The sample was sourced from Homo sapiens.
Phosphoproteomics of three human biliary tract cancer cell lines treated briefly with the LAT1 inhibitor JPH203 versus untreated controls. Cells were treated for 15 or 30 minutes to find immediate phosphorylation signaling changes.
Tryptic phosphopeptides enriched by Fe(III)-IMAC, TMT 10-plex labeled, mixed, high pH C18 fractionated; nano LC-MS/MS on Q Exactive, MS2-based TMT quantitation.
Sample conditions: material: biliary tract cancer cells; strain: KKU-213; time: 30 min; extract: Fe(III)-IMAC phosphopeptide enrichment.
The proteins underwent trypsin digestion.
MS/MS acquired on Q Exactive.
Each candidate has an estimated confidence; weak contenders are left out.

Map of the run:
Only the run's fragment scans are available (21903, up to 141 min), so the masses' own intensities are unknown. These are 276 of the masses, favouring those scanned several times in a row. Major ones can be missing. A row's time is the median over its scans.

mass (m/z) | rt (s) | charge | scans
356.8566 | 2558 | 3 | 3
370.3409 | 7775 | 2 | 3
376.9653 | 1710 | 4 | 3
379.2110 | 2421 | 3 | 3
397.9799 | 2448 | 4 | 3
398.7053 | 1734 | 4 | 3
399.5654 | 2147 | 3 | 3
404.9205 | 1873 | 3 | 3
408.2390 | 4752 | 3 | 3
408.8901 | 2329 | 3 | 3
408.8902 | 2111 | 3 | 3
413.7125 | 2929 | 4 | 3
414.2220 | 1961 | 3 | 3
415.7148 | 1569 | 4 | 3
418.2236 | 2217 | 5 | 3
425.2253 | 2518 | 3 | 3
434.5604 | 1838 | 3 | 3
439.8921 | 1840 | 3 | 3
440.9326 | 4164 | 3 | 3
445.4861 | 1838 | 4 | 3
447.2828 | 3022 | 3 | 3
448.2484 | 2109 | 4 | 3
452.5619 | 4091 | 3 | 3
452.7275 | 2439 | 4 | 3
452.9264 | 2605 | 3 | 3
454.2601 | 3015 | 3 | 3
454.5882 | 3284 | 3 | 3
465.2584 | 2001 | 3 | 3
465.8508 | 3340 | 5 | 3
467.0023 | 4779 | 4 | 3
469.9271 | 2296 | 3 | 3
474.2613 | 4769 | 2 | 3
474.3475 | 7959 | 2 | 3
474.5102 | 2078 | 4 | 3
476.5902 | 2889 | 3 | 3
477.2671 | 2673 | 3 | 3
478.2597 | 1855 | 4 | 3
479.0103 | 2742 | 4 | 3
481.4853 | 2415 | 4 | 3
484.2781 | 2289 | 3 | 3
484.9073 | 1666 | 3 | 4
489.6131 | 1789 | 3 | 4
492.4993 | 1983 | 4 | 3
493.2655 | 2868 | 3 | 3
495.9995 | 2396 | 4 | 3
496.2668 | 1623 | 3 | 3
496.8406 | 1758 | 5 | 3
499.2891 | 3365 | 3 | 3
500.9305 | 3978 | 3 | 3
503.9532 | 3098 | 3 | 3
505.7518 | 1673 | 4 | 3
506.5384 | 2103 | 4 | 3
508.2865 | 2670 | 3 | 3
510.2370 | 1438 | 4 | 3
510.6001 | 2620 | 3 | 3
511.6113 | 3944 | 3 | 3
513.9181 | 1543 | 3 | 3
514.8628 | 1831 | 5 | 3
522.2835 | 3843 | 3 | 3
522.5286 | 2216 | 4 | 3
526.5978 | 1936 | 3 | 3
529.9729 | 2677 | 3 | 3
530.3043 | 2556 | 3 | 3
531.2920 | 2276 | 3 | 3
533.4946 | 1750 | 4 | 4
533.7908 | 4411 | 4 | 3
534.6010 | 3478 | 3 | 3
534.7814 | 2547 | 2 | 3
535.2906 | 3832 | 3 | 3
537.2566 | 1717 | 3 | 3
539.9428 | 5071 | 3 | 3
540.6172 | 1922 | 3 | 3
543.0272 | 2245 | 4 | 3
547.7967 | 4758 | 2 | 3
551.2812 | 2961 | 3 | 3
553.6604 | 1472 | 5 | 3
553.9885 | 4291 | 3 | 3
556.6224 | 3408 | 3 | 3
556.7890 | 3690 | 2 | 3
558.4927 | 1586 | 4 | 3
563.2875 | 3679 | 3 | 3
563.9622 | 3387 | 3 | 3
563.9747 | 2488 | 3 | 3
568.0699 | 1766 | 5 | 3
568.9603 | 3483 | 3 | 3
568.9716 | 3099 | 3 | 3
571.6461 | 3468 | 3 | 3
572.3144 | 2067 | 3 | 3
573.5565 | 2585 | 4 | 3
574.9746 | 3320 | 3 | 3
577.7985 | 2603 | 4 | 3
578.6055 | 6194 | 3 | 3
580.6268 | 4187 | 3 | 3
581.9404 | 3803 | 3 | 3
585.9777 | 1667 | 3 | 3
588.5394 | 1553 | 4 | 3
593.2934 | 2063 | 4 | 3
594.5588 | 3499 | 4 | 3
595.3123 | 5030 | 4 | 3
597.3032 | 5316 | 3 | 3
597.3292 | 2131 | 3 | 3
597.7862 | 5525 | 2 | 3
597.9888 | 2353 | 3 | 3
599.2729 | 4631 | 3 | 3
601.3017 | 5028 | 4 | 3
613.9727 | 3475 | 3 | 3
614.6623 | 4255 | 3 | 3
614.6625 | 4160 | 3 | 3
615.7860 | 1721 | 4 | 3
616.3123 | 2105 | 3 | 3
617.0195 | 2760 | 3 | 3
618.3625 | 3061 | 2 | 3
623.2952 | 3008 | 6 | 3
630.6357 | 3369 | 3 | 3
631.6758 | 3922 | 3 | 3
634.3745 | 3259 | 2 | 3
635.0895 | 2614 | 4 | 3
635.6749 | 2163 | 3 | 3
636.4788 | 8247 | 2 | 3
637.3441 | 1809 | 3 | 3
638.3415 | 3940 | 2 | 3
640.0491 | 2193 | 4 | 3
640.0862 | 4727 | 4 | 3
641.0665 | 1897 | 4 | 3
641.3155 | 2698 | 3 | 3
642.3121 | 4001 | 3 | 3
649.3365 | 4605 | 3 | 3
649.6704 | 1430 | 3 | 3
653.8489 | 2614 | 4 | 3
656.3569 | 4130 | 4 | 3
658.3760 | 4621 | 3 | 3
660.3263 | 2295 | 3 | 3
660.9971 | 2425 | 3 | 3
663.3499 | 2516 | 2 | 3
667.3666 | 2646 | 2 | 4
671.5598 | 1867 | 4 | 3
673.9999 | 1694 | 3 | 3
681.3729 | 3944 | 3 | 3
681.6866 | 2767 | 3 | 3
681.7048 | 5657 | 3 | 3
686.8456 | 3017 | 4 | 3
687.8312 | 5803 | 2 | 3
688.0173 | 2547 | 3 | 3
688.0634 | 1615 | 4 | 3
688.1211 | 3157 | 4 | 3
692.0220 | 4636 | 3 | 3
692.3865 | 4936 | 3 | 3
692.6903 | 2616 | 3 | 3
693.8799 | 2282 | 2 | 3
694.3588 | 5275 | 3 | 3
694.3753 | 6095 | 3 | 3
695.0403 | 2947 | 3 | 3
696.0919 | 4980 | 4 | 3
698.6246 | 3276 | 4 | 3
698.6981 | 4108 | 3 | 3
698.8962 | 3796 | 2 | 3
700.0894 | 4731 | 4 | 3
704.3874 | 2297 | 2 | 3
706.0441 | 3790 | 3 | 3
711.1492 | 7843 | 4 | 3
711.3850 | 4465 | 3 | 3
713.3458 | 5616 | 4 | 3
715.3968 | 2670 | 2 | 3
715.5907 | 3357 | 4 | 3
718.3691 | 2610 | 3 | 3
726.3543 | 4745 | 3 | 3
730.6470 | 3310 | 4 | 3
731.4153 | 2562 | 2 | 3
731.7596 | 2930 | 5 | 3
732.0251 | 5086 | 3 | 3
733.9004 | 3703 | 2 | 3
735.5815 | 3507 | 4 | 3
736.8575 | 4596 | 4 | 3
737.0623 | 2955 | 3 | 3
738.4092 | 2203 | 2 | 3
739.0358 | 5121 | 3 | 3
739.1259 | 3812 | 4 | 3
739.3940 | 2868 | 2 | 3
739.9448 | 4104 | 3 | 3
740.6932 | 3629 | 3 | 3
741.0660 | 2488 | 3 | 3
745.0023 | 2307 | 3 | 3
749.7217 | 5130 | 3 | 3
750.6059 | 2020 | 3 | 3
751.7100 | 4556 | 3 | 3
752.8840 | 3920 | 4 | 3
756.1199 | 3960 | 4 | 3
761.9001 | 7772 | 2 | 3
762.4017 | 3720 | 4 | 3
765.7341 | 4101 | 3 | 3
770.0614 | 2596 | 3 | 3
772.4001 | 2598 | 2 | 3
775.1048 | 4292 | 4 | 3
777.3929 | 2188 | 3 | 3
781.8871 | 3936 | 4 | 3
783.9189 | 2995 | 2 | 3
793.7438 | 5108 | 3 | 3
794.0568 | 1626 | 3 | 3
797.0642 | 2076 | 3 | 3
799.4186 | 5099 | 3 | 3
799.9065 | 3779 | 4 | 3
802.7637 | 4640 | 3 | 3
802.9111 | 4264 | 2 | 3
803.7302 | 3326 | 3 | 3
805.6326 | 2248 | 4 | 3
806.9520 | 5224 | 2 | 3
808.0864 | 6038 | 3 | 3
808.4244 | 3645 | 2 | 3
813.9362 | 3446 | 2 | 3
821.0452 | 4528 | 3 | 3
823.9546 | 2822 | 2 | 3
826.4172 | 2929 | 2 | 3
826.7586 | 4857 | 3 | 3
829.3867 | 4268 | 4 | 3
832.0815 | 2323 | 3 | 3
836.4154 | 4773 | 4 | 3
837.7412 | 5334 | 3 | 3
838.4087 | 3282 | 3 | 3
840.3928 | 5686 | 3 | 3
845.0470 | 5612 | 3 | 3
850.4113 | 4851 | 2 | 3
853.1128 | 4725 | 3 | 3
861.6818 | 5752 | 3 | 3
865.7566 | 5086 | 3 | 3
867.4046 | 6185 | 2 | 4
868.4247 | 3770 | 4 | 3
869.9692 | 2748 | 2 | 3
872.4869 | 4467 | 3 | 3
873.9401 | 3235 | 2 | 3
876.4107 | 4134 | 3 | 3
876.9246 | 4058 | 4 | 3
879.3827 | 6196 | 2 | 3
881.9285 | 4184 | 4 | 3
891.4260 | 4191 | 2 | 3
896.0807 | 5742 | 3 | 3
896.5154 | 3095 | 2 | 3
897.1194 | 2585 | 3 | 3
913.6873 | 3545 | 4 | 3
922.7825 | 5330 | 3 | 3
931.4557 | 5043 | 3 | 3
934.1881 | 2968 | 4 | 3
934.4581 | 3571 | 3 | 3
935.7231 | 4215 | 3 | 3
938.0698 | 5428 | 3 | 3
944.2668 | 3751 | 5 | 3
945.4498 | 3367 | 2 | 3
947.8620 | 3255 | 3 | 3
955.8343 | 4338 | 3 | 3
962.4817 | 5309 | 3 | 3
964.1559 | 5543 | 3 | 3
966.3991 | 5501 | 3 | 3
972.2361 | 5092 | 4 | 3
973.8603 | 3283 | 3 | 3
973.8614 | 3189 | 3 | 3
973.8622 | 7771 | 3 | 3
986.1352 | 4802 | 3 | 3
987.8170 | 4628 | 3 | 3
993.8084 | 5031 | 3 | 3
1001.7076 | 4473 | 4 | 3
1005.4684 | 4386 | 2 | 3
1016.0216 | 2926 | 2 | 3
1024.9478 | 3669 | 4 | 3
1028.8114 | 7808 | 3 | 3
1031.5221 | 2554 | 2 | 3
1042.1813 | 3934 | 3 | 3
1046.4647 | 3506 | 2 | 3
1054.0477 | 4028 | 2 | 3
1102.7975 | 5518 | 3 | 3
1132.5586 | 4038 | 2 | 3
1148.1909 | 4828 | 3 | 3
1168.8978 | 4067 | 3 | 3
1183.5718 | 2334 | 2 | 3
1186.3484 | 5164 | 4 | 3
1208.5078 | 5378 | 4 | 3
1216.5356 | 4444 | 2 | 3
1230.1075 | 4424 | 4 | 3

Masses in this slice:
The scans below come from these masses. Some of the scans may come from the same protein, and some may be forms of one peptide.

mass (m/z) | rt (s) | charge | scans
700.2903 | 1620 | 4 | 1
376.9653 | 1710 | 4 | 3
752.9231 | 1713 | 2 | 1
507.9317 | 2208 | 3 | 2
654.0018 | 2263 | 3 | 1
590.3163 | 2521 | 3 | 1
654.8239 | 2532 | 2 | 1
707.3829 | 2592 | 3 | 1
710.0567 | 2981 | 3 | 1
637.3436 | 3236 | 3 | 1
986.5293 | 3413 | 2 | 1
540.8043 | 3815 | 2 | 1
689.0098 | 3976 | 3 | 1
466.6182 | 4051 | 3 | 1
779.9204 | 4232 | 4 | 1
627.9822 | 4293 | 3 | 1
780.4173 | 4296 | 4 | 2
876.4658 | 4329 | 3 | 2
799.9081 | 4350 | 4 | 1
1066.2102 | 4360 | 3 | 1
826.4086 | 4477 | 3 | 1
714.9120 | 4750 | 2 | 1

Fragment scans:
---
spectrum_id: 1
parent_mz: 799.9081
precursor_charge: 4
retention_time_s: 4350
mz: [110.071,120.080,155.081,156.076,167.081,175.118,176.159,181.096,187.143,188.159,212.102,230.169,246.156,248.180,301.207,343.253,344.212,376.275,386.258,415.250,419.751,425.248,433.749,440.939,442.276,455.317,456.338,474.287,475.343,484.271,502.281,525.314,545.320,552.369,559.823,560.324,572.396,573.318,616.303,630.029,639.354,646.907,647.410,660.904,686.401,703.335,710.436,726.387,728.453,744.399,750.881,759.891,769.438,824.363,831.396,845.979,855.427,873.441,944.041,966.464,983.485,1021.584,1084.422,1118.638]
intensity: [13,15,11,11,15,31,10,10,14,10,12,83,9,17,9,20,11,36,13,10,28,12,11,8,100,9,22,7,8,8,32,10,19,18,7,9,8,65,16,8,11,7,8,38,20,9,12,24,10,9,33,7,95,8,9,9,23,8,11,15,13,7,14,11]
Fragment matches:
175.118 y1
442.276 y4
824.363 y7
301.207 b1
415.250 b2
502.281 b3
573.318 b4
686.401 b5
425.248 y4-NH3
525.314 y5-H3PO4
639.354 y6-H3PO4
726.387 y7-H3PO4
855.427 y8-H3PO4
983.485 y9-H3PO4
484.271 b3-H2O
769.438 b6-H3PO4
660.904 b9-H3PO4++
845.979 b13-H3PO4++
474.287 a3
545.320 a4
155.081 int(PG)
455.317 int(PK[TMT6plex])
552.369 int(PPK[TMT6plex])
230.169 cleaved tag
Candidate: [TMT6plex]-ANSALT[Phospho]PPK[TMT6plex]PESGLTLQESNT[Phospho]PGLR (0.98)
Source protein: Specifically androgen-regulated gene protein (SARG, Q9BW04)

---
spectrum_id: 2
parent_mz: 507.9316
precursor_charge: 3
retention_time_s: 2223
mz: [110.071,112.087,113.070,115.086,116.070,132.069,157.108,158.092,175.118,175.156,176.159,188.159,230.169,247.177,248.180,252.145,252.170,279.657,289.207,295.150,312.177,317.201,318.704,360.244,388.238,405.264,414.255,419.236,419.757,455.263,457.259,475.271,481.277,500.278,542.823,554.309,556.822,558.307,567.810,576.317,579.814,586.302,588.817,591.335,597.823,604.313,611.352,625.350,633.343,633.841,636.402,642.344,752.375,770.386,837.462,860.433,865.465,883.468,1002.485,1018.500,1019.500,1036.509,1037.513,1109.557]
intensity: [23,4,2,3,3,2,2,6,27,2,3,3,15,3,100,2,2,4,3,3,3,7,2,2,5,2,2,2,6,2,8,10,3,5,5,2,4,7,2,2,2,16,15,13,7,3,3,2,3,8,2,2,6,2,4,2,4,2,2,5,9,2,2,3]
Fragment matches: none
Candidate: no reliable match

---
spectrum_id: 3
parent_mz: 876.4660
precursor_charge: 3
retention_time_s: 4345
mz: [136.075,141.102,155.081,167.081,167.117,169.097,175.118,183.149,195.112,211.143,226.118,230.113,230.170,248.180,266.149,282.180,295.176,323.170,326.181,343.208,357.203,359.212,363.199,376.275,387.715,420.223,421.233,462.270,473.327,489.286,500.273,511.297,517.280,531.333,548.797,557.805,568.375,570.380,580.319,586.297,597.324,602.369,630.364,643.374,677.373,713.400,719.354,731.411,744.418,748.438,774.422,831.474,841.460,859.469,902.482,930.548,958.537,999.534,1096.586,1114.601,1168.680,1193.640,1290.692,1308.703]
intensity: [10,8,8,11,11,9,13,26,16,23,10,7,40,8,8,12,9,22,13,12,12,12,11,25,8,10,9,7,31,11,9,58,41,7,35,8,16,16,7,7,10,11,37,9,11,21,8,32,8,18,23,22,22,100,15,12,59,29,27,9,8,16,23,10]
Fragment matches:
175.118 y1
343.208 y3
511.297 y5
359.212 b1
517.280 b3
630.364 b4
731.411 b5
859.469 b6
958.537 b7
1168.680 b9
326.181 y3-NH3
580.319 y6-H3PO4
677.373 y7-H3PO4
774.422 y8-H3PO4
387.715 y8-H3PO4++
902.482 y10-H3PO4
500.273 y11-H3PO4++
1096.586 y12-H3PO4
548.797 y12-H3PO4++
1193.640 y13-H3PO4
597.324 y13-H3PO4++
1290.692 y14-H3PO4
713.400 b5-H2O
841.460 b6-H2O
489.286 a3
602.369 a4
831.474 a6
930.548 a7
141.102 int(AP-CO)
155.081 int(PG)
167.117 int(PP-CO)
169.097 int(AP)
183.149 int(PL-CO)
195.112 int(PP)
211.143 int(PL)
226.118 int(PGA)
230.113 int(TQ)
266.149 int(APP)
282.180 int(PLA)
323.170 int(PPGA)
363.199 int(APPP)
420.223 int(PPPGA)
230.170 cleaved tag
Candidate: [TMT6plex]-EGTLTQVPLAPPPPGAPPS[Phospho]PAPAR (0.99)
Source protein: Protein PRRC2A (PRRC2A, P48634)

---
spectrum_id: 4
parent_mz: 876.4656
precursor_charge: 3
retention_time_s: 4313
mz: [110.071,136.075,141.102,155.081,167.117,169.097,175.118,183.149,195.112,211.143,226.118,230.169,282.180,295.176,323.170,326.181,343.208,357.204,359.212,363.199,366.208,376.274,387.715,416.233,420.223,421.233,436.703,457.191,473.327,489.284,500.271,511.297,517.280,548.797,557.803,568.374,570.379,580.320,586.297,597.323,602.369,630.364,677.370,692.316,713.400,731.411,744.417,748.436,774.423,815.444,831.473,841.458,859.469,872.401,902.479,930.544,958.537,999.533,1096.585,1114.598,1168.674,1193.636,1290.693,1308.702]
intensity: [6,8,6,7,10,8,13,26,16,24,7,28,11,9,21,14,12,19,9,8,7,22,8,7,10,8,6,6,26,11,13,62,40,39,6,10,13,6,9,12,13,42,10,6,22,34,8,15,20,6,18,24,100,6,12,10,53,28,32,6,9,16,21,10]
Same precursor as scan 3. Shared peaks include scan 3's b4, b5, b6, b7, b9, y1, y3 and y5.
Fragment matches:
175.118 y1
343.208 y3
511.297 y5
872.401 y8
436.703 y8++
359.212 b1
416.233 b2
517.280 b3
630.364 b4
731.411 b5
859.469 b6
958.537 b7
1168.674 b9
326.181 y3-NH3
580.320 y6-H3PO4
677.370 y7-H3PO4
774.423 y8-H3PO4
387.715 y8-H3PO4++
902.479 y10-H3PO4
500.271 y11-H3PO4++
1096.585 y12-H3PO4
548.797 y12-H3PO4++
1193.636 y13-H3PO4
597.323 y13-H3PO4++
1290.693 y14-H3PO4
713.400 b5-H2O
841.458 b6-H2O
489.284 a3
602.369 a4
831.473 a6
930.544 a7
141.102 int(AP-CO)
155.081 int(PG)
167.117 int(PP-CO)
169.097 int(AP)
183.149 int(PL-CO)
195.112 int(PP)
211.143 int(PL)
226.118 int(PGA)
282.180 int(PLA)
323.170 int(PPGA)
363.199 int(APPP)
420.223 int(PPPGA)
230.169 cleaved tag
Candidate: [TMT6plex]-EGTLTQVPLAPPPPGAPPS[Phospho]PAPAR (0.99)
Source protein: Protein PRRC2A (PRRC2A, P48634)

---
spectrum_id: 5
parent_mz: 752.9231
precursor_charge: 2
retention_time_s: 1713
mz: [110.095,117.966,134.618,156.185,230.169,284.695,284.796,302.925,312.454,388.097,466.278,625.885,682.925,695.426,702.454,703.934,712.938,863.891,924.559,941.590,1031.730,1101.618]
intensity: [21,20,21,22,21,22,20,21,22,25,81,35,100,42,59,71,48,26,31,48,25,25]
Fragment matches:
466.278 y4
702.454 b2
941.590 b4-H3PO4
703.934 parent-H3PO4++
230.169 cleaved tag
Candidate: [TMT6plex]-K[TMT6plex]DRT[Phospho]PPPR (0.90)
Source protein: Putative ribosomal protein eS26-like (RPS26P11, Q5JNZ5) (or a close relative)

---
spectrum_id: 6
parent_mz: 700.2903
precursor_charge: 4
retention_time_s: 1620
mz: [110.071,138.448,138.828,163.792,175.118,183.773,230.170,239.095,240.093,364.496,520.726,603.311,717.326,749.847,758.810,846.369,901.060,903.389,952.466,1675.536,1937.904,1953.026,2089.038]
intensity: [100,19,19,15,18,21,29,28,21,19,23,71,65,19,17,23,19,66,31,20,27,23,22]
Fragment matches:
175.118 y1
717.326 b4
846.369 b5
903.389 b6
520.726 b7++
952.466 y9-H3PO4
603.311 y11-H3PO4++
110.071 immonium H
230.170 cleaved tag
Candidate: [TMT6plex]-NEEDEGHSNSS[Phospho]PRHSEAAT[Phospho]AQR (0.40); or [TMT6plex]-NEEDEGHSNSS[Phospho]PRHS[Phospho]EAATAQR (0.35)
Positional isomers that this scan does not fully resolve.
Source protein: Heterogeneous nuclear ribonucleoprotein D0 (HNRNPD, Q14103), if the peptide is right

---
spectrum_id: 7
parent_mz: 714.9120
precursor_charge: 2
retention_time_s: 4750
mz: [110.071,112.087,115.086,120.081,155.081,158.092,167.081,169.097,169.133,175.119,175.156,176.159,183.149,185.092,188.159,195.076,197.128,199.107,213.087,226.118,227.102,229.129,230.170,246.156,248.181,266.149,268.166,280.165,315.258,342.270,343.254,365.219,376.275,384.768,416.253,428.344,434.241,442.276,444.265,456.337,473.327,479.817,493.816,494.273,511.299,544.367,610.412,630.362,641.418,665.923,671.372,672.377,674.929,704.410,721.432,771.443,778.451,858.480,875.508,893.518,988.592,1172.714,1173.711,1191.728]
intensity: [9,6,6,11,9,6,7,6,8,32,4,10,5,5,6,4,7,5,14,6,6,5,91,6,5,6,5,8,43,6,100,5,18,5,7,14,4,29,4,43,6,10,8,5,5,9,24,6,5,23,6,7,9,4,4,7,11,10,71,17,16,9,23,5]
Fragment matches:
175.119 y1
246.156 y2
442.276 y4
343.254 b1
456.337 b2
610.412 b4
158.092 y1-NH3
229.129 y2-NH3
511.299 y5-H3PO4
721.432 y7-H3PO4
778.451 y8-H3PO4
875.508 y9-H3PO4
988.592 y10-H3PO4
315.258 a1
428.344 a2
665.923 parent-H3PO4++
155.081 int(PG)
169.133 int(PV-CO)
197.128 int(PV)
268.166 int(IPG)
365.219 int(IPGP)
112.087 immonium R-NH3
230.170 cleaved tag
Candidate: [TMT6plex]-LIPGPLS[Phospho]PVAR (0.99)
Source protein: Protein PRRC2A (PRRC2A, P48634)

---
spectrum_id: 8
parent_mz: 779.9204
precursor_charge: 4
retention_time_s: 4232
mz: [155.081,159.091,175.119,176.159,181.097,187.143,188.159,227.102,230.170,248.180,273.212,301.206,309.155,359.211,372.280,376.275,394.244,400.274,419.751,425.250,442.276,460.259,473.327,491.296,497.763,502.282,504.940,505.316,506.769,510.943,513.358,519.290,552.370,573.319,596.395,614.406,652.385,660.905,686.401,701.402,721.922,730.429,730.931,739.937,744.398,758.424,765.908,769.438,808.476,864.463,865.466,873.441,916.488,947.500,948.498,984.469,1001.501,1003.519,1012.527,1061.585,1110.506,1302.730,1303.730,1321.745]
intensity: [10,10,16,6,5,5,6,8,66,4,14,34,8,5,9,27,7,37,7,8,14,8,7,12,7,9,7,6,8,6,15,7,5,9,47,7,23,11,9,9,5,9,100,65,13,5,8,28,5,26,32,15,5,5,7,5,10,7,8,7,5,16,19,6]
Relative to scan 1, this peptide measures about 79.95 Da lighter. The peaks in common include that scan's b1, b3, b4, b5, y1 and y4. Shifted by that mass: scan 1's y7 to 744.398.
Fragment matches:
175.119 y1
442.276 y4
744.398 y7
873.441 y8
1001.501 y9
301.206 b1
502.282 b3
573.319 b4
686.401 b5
758.424 b10++
425.250 y4-NH3
984.469 y9-NH3
769.438 b6-H3PO4
660.905 b9-H3PO4++
273.212 a1
552.370 int(PPK[TMT6plex])
230.170 cleaved tag
Candidate: [TMT6plex]-ANSALT[Phospho]PPK[TMT6plex]PESGLTLQESNTPGLR (0.90)
Source protein: Specifically androgen-regulated gene protein (SARG, Q9BW04)

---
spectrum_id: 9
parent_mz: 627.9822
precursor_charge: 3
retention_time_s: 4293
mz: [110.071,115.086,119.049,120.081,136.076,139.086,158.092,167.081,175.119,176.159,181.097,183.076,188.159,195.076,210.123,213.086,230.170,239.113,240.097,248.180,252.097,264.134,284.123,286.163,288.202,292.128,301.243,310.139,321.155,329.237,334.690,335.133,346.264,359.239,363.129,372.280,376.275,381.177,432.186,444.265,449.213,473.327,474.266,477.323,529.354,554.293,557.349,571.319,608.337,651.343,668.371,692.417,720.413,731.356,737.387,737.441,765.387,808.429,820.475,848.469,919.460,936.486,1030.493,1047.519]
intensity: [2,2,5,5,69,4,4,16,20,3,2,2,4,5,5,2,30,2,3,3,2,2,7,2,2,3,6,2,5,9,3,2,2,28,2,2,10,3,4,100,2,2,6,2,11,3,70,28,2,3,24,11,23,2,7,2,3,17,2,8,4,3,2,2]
Fragment matches:
175.119 y1
288.202 y2
359.239 y3
474.266 y4
571.319 y5
286.163 y5++
668.371 y6
334.690 y6++
329.237 b1
444.265 b2
557.349 b3
720.413 b4
848.469 b5
158.092 y1-NH3
554.293 y5-NH3
651.343 y6-NH3
737.387 y7-H3PO4
808.429 y8-H3PO4
936.486 y9-H3PO4
301.243 a1
529.354 a3
692.417 a4
820.475 a5
213.086 int(PD)
264.134 int(YQ-CO)
284.123 int(PDA)
292.128 int(YQ)
310.139 int(PPD)
381.177 int(PPDA)
136.076 immonium Y
230.170 cleaved tag
Candidate: [TMT6plex]-VDLYQQAS[Phospho]PPDALR (0.99)
Source protein: Protein PRRC2A (PRRC2A, P48634)

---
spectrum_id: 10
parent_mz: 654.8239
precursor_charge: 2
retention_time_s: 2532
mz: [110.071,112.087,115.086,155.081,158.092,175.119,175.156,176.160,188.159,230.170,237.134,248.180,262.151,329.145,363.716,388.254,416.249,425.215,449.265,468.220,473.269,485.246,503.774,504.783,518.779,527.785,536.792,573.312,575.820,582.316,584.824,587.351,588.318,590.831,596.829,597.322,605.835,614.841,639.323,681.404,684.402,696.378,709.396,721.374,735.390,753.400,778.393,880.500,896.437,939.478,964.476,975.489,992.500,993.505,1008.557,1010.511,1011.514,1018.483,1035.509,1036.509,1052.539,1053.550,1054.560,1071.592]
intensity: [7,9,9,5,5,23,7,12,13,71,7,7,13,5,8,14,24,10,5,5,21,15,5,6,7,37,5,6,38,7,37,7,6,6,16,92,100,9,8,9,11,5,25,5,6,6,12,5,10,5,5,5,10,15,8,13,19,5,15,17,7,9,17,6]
Fragment matches:
175.119 y1
262.151 y2
416.249 b1
473.269 b2
363.716 b4++
880.500 b6
158.092 y1-NH3
485.246 y5-H3PO4
709.396 b4-NH3
518.779 b8-H3PO4++
388.254 a1
605.835 parent-H3PO4++
112.087 immonium R-NH3
230.170 cleaved tag
Candidate: [TMT6plex]-WGPRPGS[Phospho]SR (0.90); or [TMT6plex]-WGPRPGSS[Phospho]R (0.05)
Positional isomers that this scan does not fully resolve.
Source protein: Protein PRRC2A (PRRC2A, P48634)

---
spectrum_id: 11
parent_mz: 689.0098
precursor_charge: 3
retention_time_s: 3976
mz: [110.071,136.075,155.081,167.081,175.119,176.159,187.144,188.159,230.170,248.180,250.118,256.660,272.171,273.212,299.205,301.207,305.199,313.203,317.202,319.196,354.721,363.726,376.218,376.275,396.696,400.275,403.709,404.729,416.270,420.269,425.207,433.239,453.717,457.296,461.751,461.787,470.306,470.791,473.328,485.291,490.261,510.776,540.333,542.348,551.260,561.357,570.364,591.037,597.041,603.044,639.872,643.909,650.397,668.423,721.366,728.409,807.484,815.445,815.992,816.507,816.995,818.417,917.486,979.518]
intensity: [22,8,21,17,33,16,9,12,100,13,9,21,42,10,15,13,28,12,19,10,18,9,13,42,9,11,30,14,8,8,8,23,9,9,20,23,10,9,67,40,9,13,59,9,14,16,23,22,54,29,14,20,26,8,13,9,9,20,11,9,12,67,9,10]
Fragment matches:
175.119 y1
551.260 y5
721.366 y7
818.417 y8
917.486 y9
301.207 b1
400.275 b2
457.296 b3
540.333 b4-H3PO4
979.518 b11-H3PO4
273.212 a1
230.170 cleaved tag
Candidate: [TMT6plex]-AVGT[Phospho]PGGGGGGAVPGISAMSR (0.99)
Source protein: Protein PRRC2A (PRRC2A, P48634)

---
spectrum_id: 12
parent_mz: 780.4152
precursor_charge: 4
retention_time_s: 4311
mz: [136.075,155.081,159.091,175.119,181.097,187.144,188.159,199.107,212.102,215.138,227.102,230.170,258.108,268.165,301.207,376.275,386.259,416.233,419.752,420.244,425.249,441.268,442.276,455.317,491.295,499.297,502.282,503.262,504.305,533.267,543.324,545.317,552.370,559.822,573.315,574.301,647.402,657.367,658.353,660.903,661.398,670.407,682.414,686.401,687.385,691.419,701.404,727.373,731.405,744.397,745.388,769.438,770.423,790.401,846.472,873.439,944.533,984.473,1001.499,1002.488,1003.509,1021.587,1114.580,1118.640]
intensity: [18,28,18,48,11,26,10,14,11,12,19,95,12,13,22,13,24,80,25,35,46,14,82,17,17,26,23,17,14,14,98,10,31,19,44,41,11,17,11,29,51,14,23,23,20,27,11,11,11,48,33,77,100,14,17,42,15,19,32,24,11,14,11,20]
Fragment matches:
175.119 y1
442.276 y4
543.324 y5
657.367 y6
744.397 y7
873.439 y8
1001.499 y9
1114.580 y10
301.207 b1
416.233 b2
503.262 b3
574.301 b4
687.385 b5
670.407 b9++
425.249 y4-NH3
727.373 y7-NH3
984.473 y9-NH3
770.423 b6-H2O
661.398 b9-H2O++
846.472 b13-H3PO4++
155.081 int(PG)
181.097 int(TP-H2O)
187.144 int(LT-CO)
199.107 int(TP)
215.138 int(LT)
227.102 int(PE)
258.108 int(QE)
268.165 int(PGL)
455.317 int(PK[TMT6plex])
552.370 int(PPK[TMT6plex])
230.170 cleaved tag
Candidate: [TMT6plex]-AN[Deamidated]SALTPPK[TMT6plex]PES[Phospho]GLTLQESNTPGLR at M+1 (0.65); or [TMT6plex]-ANSALT[Phospho]PPK[TMT6plex]PESGLTLQESNTPGLR at M+2 (0.20)
Source protein: Specifically androgen-regulated gene protein (SARG, Q9BW04)

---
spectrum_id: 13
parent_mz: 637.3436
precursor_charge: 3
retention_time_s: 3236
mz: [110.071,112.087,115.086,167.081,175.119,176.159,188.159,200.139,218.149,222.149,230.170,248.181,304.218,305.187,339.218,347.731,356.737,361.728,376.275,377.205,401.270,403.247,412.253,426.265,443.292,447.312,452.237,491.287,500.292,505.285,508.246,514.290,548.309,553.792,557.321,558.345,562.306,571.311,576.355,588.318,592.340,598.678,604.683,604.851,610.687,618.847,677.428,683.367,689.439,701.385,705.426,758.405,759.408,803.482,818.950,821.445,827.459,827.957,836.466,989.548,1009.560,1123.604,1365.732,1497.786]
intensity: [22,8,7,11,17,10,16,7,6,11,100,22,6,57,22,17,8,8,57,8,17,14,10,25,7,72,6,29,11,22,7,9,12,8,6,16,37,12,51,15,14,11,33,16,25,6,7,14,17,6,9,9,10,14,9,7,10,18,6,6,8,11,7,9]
Fragment matches:
376.275 y1
447.312 y2
576.355 y3
689.439 y4
803.482 y5
989.548 y7
443.292 b2
222.149 b2++
558.345 y3-H2O
426.265 b2-NH3
305.187 b4-H3PO4++
361.728 b5-H3PO4++
412.253 b6-H3PO4++
452.237 b6-H2O++
1009.560 b8-H3PO4
505.285 b8-H3PO4++
1123.604 b9-H3PO4
562.306 b9-H3PO4++
618.847 b10-H3PO4++
1365.732 b11-H3PO4
683.367 b11-H3PO4++
604.683 parent-H3PO4+++
112.087 immonium R-NH3
230.170 cleaved tag
Candidate: [TMT6plex]-GRPS[Phospho]LTGENLEAK[TMT6plex] (0.99)
Source protein: Uncharacterized protein KIAA1671 (KIAA1671, Q9BY89)

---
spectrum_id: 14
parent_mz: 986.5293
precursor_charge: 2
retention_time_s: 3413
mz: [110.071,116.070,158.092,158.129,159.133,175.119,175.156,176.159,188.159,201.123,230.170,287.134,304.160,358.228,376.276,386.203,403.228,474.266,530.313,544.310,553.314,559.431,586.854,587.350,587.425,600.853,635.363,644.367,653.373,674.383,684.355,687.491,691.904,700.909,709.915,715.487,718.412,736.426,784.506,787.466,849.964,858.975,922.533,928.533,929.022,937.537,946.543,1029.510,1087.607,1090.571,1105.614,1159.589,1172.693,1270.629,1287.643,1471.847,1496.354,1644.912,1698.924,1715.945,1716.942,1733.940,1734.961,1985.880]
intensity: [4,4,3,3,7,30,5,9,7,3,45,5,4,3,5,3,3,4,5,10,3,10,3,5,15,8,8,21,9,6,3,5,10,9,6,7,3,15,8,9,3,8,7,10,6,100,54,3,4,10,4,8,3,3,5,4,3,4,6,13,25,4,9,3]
Fragment matches:
175.119 y1
304.160 y2
403.228 y3
474.266 y4
587.350 y5
674.383 y6
787.466 y7
1090.571 y10
587.425 b1
715.487 b2
158.092 y1-NH3
287.134 y2-NH3
386.203 y3-NH3
1159.589 y11-H3PO4
1287.643 y12-H3PO4
784.506 b3-H3PO4
1087.607 b6-H3PO4
544.310 b6-H3PO4++
600.853 b7-H3PO4++
644.367 b8-H3PO4++
684.355 b8-H2O++
700.909 b9-H3PO4++
1471.847 b10-H3PO4
736.426 b10-H3PO4++
559.431 a1
687.491 a2
937.537 parent-H3PO4++
201.123 int(IS)
230.170 cleaved tag
Candidate: [TMT6plex]-K[TMT6plex]QS[Phospho]SSEISLAVER (0.98)
Source protein: Protein PRRC2A (PRRC2A, P48634)

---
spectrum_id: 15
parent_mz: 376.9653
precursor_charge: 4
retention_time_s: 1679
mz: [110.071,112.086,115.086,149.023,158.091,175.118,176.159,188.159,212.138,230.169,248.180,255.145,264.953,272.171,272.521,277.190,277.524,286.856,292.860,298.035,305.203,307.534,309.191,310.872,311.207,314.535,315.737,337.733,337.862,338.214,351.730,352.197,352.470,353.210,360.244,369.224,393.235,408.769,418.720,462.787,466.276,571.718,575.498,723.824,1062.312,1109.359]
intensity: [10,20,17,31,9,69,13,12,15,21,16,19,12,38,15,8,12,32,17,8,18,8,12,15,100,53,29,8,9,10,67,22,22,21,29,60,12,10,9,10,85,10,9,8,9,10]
Fragment matches:
175.118 y1
272.171 y2
369.224 y3
466.276 y4
351.730 b2++
286.856 b3+++
158.091 y1-NH3
255.145 y2-NH3
352.197 y3-NH3
353.210 y6-H3PO4++
352.470 parent-H3PO4++++
112.086 immonium R-NH3
230.169 cleaved tag
Candidate: [TMT6plex]-K[TMT6plex]DRT[Phospho]PPPR (0.99)
Source protein: Putative ribosomal protein eS26-like (RPS26P11, Q5JNZ5) (or a close relative)

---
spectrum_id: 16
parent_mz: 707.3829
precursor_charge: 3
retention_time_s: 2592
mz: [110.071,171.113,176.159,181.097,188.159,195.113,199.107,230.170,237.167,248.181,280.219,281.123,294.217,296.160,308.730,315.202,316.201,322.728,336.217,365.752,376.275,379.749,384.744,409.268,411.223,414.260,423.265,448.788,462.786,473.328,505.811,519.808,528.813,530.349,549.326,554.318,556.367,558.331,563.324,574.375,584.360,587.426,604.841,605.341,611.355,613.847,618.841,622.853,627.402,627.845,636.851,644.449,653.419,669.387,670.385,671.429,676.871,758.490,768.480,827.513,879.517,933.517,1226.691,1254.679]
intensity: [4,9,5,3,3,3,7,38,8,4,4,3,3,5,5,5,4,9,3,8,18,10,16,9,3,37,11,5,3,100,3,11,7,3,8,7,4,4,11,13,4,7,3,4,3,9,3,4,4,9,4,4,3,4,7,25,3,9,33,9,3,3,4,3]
Fragment matches:
376.275 y1
473.328 y2
237.167 y2++
574.375 y3
671.429 y4
336.217 y4++
768.480 y5
384.744 y5++
587.426 b1
294.217 b1++
644.449 b2
322.728 b2++
758.490 b3
379.749 b3++
556.367 y3-H2O
653.419 y4-H2O
879.517 y6-H2O
827.513 b4-H3PO4
414.260 b4-H3PO4++
462.786 b5-H3PO4++
519.808 b6-H3PO4++
563.324 b7-H3PO4++
1254.679 b8-H3PO4
627.845 b8-H3PO4++
171.113 int(PT-CO)
181.097 int(PT-H2O)
195.113 int(PP)
199.107 int(PT)
296.160 int(PPT)
230.170 cleaved tag
Candidate: [TMT6plex]-K[TMT6plex]GNS[Phospho]PNSEPPTPK[TMT6plex] (0.98)
Source protein: Protein PRRC2A (PRRC2A, P48634)

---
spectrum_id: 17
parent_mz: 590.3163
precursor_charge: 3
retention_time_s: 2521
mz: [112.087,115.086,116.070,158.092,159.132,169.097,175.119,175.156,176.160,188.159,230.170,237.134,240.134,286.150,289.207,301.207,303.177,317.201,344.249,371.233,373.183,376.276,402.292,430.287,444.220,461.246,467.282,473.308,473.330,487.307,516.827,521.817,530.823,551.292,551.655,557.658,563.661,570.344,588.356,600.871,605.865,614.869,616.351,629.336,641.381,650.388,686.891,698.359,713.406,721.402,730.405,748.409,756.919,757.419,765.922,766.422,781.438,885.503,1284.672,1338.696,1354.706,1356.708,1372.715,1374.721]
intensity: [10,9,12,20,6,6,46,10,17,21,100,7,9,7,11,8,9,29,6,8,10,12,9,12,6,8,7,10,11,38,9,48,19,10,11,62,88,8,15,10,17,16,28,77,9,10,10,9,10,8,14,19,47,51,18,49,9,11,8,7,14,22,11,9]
Fragment matches:
175.119 y1
303.177 y3
461.246 y5
629.336 y7
317.201 b1
430.287 b2
487.307 b3
616.351 b4
158.092 y1-NH3
286.150 y3-NH3
373.183 y4-NH3
444.220 y5-NH3
698.359 y8-H3PO4
521.817 b6-H3PO4++
570.344 b7-H3PO4++
605.865 b8-H3PO4++
641.381 b9-H3PO4++
713.406 b11-H3PO4++
289.207 a1
402.292 a2
588.356 a4
557.658 parent-H3PO4+++
240.134 int(PAA)
112.087 immonium R-NH3
230.170 cleaved tag
Candidate: [TMT6plex]-SLGEK[TMT6plex]S[Phospho]PAASGAR (0.99)
Source protein: Surfeit locus protein 6 (SURF6, O75683)

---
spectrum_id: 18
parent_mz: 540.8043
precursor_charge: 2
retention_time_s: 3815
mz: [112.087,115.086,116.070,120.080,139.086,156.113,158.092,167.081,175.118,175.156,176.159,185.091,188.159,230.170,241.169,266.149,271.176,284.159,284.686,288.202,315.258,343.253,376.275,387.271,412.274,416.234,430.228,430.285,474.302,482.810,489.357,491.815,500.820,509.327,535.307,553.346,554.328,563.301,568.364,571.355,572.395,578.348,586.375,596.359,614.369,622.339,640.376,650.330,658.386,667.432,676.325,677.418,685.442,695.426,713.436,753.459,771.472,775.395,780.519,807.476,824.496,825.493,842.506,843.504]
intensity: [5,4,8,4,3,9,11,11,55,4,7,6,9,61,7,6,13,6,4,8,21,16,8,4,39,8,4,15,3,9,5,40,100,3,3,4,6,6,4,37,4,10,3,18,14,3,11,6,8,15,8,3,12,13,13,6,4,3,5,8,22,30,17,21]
Fragment matches:
175.118 y1
288.202 y2
387.271 y3
474.302 y4
571.355 y5
343.253 b1
158.092 y1-NH3
271.176 y2-NH3
553.346 y5-H2O
554.328 y5-NH3
640.376 y6-H3PO4
412.274 b2-H3PO4
509.327 b3-H3PO4
596.359 b4-H3PO4
676.325 b4-H2O
695.426 b5-H3PO4
775.395 b5-H2O
315.258 a1
491.815 parent-H3PO4++
266.149 int(PSV-H2O)
284.159 int(PSV)
112.087 immonium R-NH3
230.170 cleaved tag
Candidate: [TMT6plex]-IS[Phospho]PSVLR (0.99)
Source protein: Specifically androgen-regulated gene protein (SARG, Q9BW04)

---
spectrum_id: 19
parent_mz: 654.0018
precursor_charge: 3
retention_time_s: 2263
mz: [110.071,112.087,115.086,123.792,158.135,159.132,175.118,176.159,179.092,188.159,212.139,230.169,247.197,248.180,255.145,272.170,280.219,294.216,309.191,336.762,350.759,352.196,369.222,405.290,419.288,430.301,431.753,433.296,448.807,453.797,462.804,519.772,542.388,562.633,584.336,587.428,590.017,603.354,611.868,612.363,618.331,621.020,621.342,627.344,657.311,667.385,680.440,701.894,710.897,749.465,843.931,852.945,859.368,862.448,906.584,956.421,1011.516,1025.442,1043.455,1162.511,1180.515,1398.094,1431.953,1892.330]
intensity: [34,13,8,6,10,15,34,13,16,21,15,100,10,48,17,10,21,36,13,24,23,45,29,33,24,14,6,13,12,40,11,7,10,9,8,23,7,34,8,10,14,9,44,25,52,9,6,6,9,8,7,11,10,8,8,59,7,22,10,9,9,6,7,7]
Fragment matches:
175.118 y1
272.170 y2
369.222 y3
657.311 y5
859.368 y7
956.421 y8
587.428 b1
294.216 b1++
350.759 b2++
419.288 b3++
255.145 y2-NH3
352.196 y3-NH3
1025.442 y9-H3PO4
1162.511 y10-H3PO4
906.584 b4-H3PO4
453.797 b4-H3PO4++
603.354 b7-H3PO4++
667.385 b8-H3PO4++
621.342 parent-H3PO4+++
110.071 immonium H
112.087 immonium R-NH3
230.169 cleaved tag
Candidate: [TMT6plex]-K[TMT6plex]LHS[Phospho]PSDQC[Carbamidomethyl]PPR (0.99)
Source protein: Zinc finger protein 408 (ZNF408, Q9H9D4)

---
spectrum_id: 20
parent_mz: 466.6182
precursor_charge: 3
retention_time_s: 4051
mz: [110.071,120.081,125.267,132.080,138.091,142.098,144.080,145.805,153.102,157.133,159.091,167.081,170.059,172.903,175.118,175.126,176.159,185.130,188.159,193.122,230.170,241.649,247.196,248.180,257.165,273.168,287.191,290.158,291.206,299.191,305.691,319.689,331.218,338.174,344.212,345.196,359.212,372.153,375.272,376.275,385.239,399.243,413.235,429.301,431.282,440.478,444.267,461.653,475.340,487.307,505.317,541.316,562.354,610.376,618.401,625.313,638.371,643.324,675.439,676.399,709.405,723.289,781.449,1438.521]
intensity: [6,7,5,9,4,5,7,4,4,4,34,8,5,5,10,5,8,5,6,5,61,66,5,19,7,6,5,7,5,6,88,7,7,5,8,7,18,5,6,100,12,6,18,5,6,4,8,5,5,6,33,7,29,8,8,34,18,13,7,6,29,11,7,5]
Fragment matches:
376.275 y1
505.317 y2
618.401 y3
359.212 b1
541.316 b3
638.371 b4
709.405 b5
487.307 y2-H2O
331.218 a1
610.376 a4
230.170 cleaved tag
Candidate: [TMT6plex]-ELS[Dehydrated]PAALEK[TMT6plex] (0.85)
Source protein: Surfeit locus protein 6 (SURF6, O75683)

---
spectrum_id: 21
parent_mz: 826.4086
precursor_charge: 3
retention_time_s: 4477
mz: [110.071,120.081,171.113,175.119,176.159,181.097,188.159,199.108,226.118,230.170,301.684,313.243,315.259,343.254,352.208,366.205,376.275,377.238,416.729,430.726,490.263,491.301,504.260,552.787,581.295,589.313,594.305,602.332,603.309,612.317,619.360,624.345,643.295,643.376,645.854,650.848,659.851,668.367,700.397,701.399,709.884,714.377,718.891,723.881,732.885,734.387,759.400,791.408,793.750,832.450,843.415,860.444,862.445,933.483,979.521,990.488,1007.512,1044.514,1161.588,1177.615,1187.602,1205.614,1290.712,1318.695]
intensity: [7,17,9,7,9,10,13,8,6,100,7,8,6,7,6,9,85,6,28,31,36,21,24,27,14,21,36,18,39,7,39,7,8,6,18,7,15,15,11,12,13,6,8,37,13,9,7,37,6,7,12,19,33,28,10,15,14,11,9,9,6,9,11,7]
Fragment matches:
376.275 y1
491.301 y2
619.360 y3
734.387 y4
791.408 y5
862.445 y6
933.483 y7
377.238 b1
602.332 y3-NH3
1044.514 y8-NH3
301.684 b3-H3PO4++
366.205 b4-H3PO4++
860.444 b5-H3PO4
430.726 b5-H3PO4++
1007.512 b6-H3PO4
504.260 b6-H3PO4++
552.787 b7-H3PO4++
1205.614 b8-H3PO4
603.309 b8-H3PO4++
643.295 b8-H2O++
1318.695 b9-H3PO4
659.851 b9-H3PO4++
723.881 b10-H3PO4++
759.400 b11-H3PO4++
793.750 parent-H3PO4+++
171.113 int(PT-CO)
181.097 int(PT-H2O)
199.108 int(PT)
120.081 immonium F
230.170 cleaved tag
Candidate: [TMT6plex]-FS[Phospho]REEFPTLQAAGDQDK[TMT6plex] (0.99)
Source protein: Protein PRRC2A (PRRC2A, P48634)

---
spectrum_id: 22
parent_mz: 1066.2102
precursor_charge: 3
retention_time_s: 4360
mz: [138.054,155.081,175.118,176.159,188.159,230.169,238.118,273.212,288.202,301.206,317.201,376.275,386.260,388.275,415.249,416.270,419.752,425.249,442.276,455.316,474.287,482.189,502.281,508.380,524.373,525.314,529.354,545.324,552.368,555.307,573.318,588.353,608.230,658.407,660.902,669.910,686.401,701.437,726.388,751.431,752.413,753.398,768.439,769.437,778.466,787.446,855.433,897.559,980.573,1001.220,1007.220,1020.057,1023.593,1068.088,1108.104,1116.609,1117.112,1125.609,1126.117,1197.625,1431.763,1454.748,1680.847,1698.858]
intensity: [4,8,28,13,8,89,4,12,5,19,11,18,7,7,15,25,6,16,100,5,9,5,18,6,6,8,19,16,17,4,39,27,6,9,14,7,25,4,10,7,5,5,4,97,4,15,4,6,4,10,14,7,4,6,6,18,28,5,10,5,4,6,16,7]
The same neutral mass as scan 1, in a different charge state and at about the same time. Shared peaks include scan 1's b1, b2, b3, b4, b5, y1 and y4.
Fragment matches:
175.118 y1
288.202 y2
442.276 y4
301.206 b1
415.249 b2
502.281 b3
573.318 b4
686.401 b5
425.249 y4-NH3
525.314 y5-H3PO4
726.388 y7-H3PO4
855.433 y8-H3PO4
1197.625 y11-H3PO4
1454.748 y14-H3PO4
1680.847 y16-H3PO4
1068.088 y18-H3PO4++
1116.609 y19-H3PO4++
555.307 b4-H2O
769.437 b6-H3PO4
660.902 b9-H3PO4++
273.212 a1
474.287 a3
545.324 a4
658.407 a5
155.081 int(PG)
455.316 int(PK[TMT6plex])
552.368 int(PPK[TMT6plex])
768.439 int(PK[TMT6plex]PES)
778.466 int(PPK[TMT6plex]PE)
230.169 cleaved tag
1117.112 y19-H3PO4++ M+1
Candidate: [TMT6plex]-ANSALT[Phospho]PPK[TMT6plex]PESGLTLQESNT[Phospho]PGLR (0.90); or [TMT6plex]-ANSALT[Phospho]PPK[TMT6plex]PESGLTLQES[Phospho]NTPGLR (0.05)
Positional isomers that this scan does not fully resolve.
Source protein: Specifically androgen-regulated gene protein (SARG, Q9BW04)

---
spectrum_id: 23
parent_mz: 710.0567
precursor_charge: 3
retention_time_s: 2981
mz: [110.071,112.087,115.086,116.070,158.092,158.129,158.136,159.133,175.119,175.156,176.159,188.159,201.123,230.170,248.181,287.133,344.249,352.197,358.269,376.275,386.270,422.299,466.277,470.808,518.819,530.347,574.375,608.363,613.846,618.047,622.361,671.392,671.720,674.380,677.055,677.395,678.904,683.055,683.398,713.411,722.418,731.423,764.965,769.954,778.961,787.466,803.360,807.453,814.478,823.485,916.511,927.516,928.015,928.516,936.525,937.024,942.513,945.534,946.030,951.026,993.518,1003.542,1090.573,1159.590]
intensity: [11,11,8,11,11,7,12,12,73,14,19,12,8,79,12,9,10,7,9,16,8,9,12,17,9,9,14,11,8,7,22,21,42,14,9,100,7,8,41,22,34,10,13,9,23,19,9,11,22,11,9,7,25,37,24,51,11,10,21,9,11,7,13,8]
Compared with scan 14, this peptide measures about 156.10 Da heavier. Shared peaks include that scan's y1, y6, y7 and y10.
Fragment matches:
175.119 y1
674.380 y6
787.466 y7
916.511 y8
1003.542 y9
1090.573 y10
386.270 b1
158.092 y1-NH3
287.133 y2-NH3
1159.590 y11-H3PO4
470.808 b4-H3PO4++
622.361 b7-H3PO4++
678.904 b8-H3PO4++
722.418 b9-H3PO4++
778.961 b10-H3PO4++
814.478 b11-H3PO4++
677.395 parent-H3PO4+++
112.087 immonium R-NH3
230.170 cleaved tag
Candidate: [TMT6plex]-RK[TMT6plex]QS[Phospho]SSEISLAVER (0.99)
Source protein: Protein PRRC2A (PRRC2A, P48634)

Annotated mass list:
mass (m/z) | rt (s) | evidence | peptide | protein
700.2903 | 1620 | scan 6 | [TMT6plex]-NEEDEGHSNSS[Phospho]PRHSEAAT[Phospho]AQR (only a guess) | HNRNPD, if the peptide is right
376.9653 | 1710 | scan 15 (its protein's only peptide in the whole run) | [TMT6plex]-K[TMT6plex]DRT[Phospho]PPPR | RPS26P11 (or a close relative) (rests on one peptide)
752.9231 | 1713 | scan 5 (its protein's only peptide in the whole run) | [TMT6plex]-K[TMT6plex]DRT[Phospho]PPPR | RPS26P11 (or a close relative) (rests on one peptide)
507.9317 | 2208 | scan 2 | unknown | -
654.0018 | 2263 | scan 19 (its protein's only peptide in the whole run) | [TMT6plex]-K[TMT6plex]LHS[Phospho]PSDQC[Carbamidomethyl]PPR | ZNF408 (rests on one peptide)
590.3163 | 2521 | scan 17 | [TMT6plex]-SLGEK[TMT6plex]S[Phospho]PAASGAR | SURF6
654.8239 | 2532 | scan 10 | [TMT6plex]-WGPRPGS[Phospho]SR (site uncertain) | PRRC2A
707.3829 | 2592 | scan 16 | [TMT6plex]-K[TMT6plex]GNS[Phospho]PNSEPPTPK[TMT6plex] | PRRC2A
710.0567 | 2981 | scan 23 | [TMT6plex]-RK[TMT6plex]QS[Phospho]SSEISLAVER | PRRC2A
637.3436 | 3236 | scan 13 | [TMT6plex]-GRPS[Phospho]LTGENLEAK[TMT6plex] | KIAA1671
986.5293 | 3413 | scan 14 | [TMT6plex]-K[TMT6plex]QS[Phospho]SSEISLAVER | PRRC2A
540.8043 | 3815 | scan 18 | [TMT6plex]-IS[Phospho]PSVLR | SARG
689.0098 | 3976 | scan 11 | [TMT6plex]-AVGT[Phospho]PGGGGGGAVPGISAMSR | PRRC2A
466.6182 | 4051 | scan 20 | [TMT6plex]-ELS[Dehydrated]PAALEK[TMT6plex] | SURF6
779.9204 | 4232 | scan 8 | [TMT6plex]-ANSALT[Phospho]PPK[TMT6plex]PESGLTLQESNTPGLR | SARG
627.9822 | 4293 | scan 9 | [TMT6plex]-VDLYQQAS[Phospho]PPDALR | PRRC2A
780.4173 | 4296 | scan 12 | [TMT6plex]-AN[Deamidated]SALTPPK[TMT6plex]PES[Phospho]GLTLQESNTPGLR at M+1 (modification uncertain) | SARG
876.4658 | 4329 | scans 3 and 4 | [TMT6plex]-EGTLTQVPLAPPPPGAPPS[Phospho]PAPAR | PRRC2A
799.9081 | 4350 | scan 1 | [TMT6plex]-ANSALT[Phospho]PPK[TMT6plex]PESGLTLQESNT[Phospho]PGLR | SARG
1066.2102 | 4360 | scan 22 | [TMT6plex]-ANSALT[Phospho]PPK[TMT6plex]PESGLTLQESNT[Phospho]PGLR (site uncertain) | SARG
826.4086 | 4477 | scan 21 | [TMT6plex]-FS[Phospho]REEFPTLQAAGDQDK[TMT6plex] | PRRC2A
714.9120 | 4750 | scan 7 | [TMT6plex]-LIPGPLS[Phospho]PVAR | PRRC2A

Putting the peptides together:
- Scans 1, 8, 12, 18 and 22: 2 peptides of Specifically androgen-regulated gene protein (SARG, Q9BW04). These scans cover residues 451-475 and 518-524 of its 601 residues.
- Scans 3, 4, 7, 9, 10, 11, 14, 16, 21 and 23: 9 peptides of Protein PRRC2A (PRRC2A, P48634). These scans cover residues 165-181, 377-389, 453-466, 926-934, 1129-1152, 1213-1223, 1350-1370 and 2106-2119 of its 2157 residues.
- Scans 17 and 20: 2 peptides of Surfeit locus protein 6 (SURF6, O75683). These scans cover residues 69-81 and 136-144 of its 361 residues.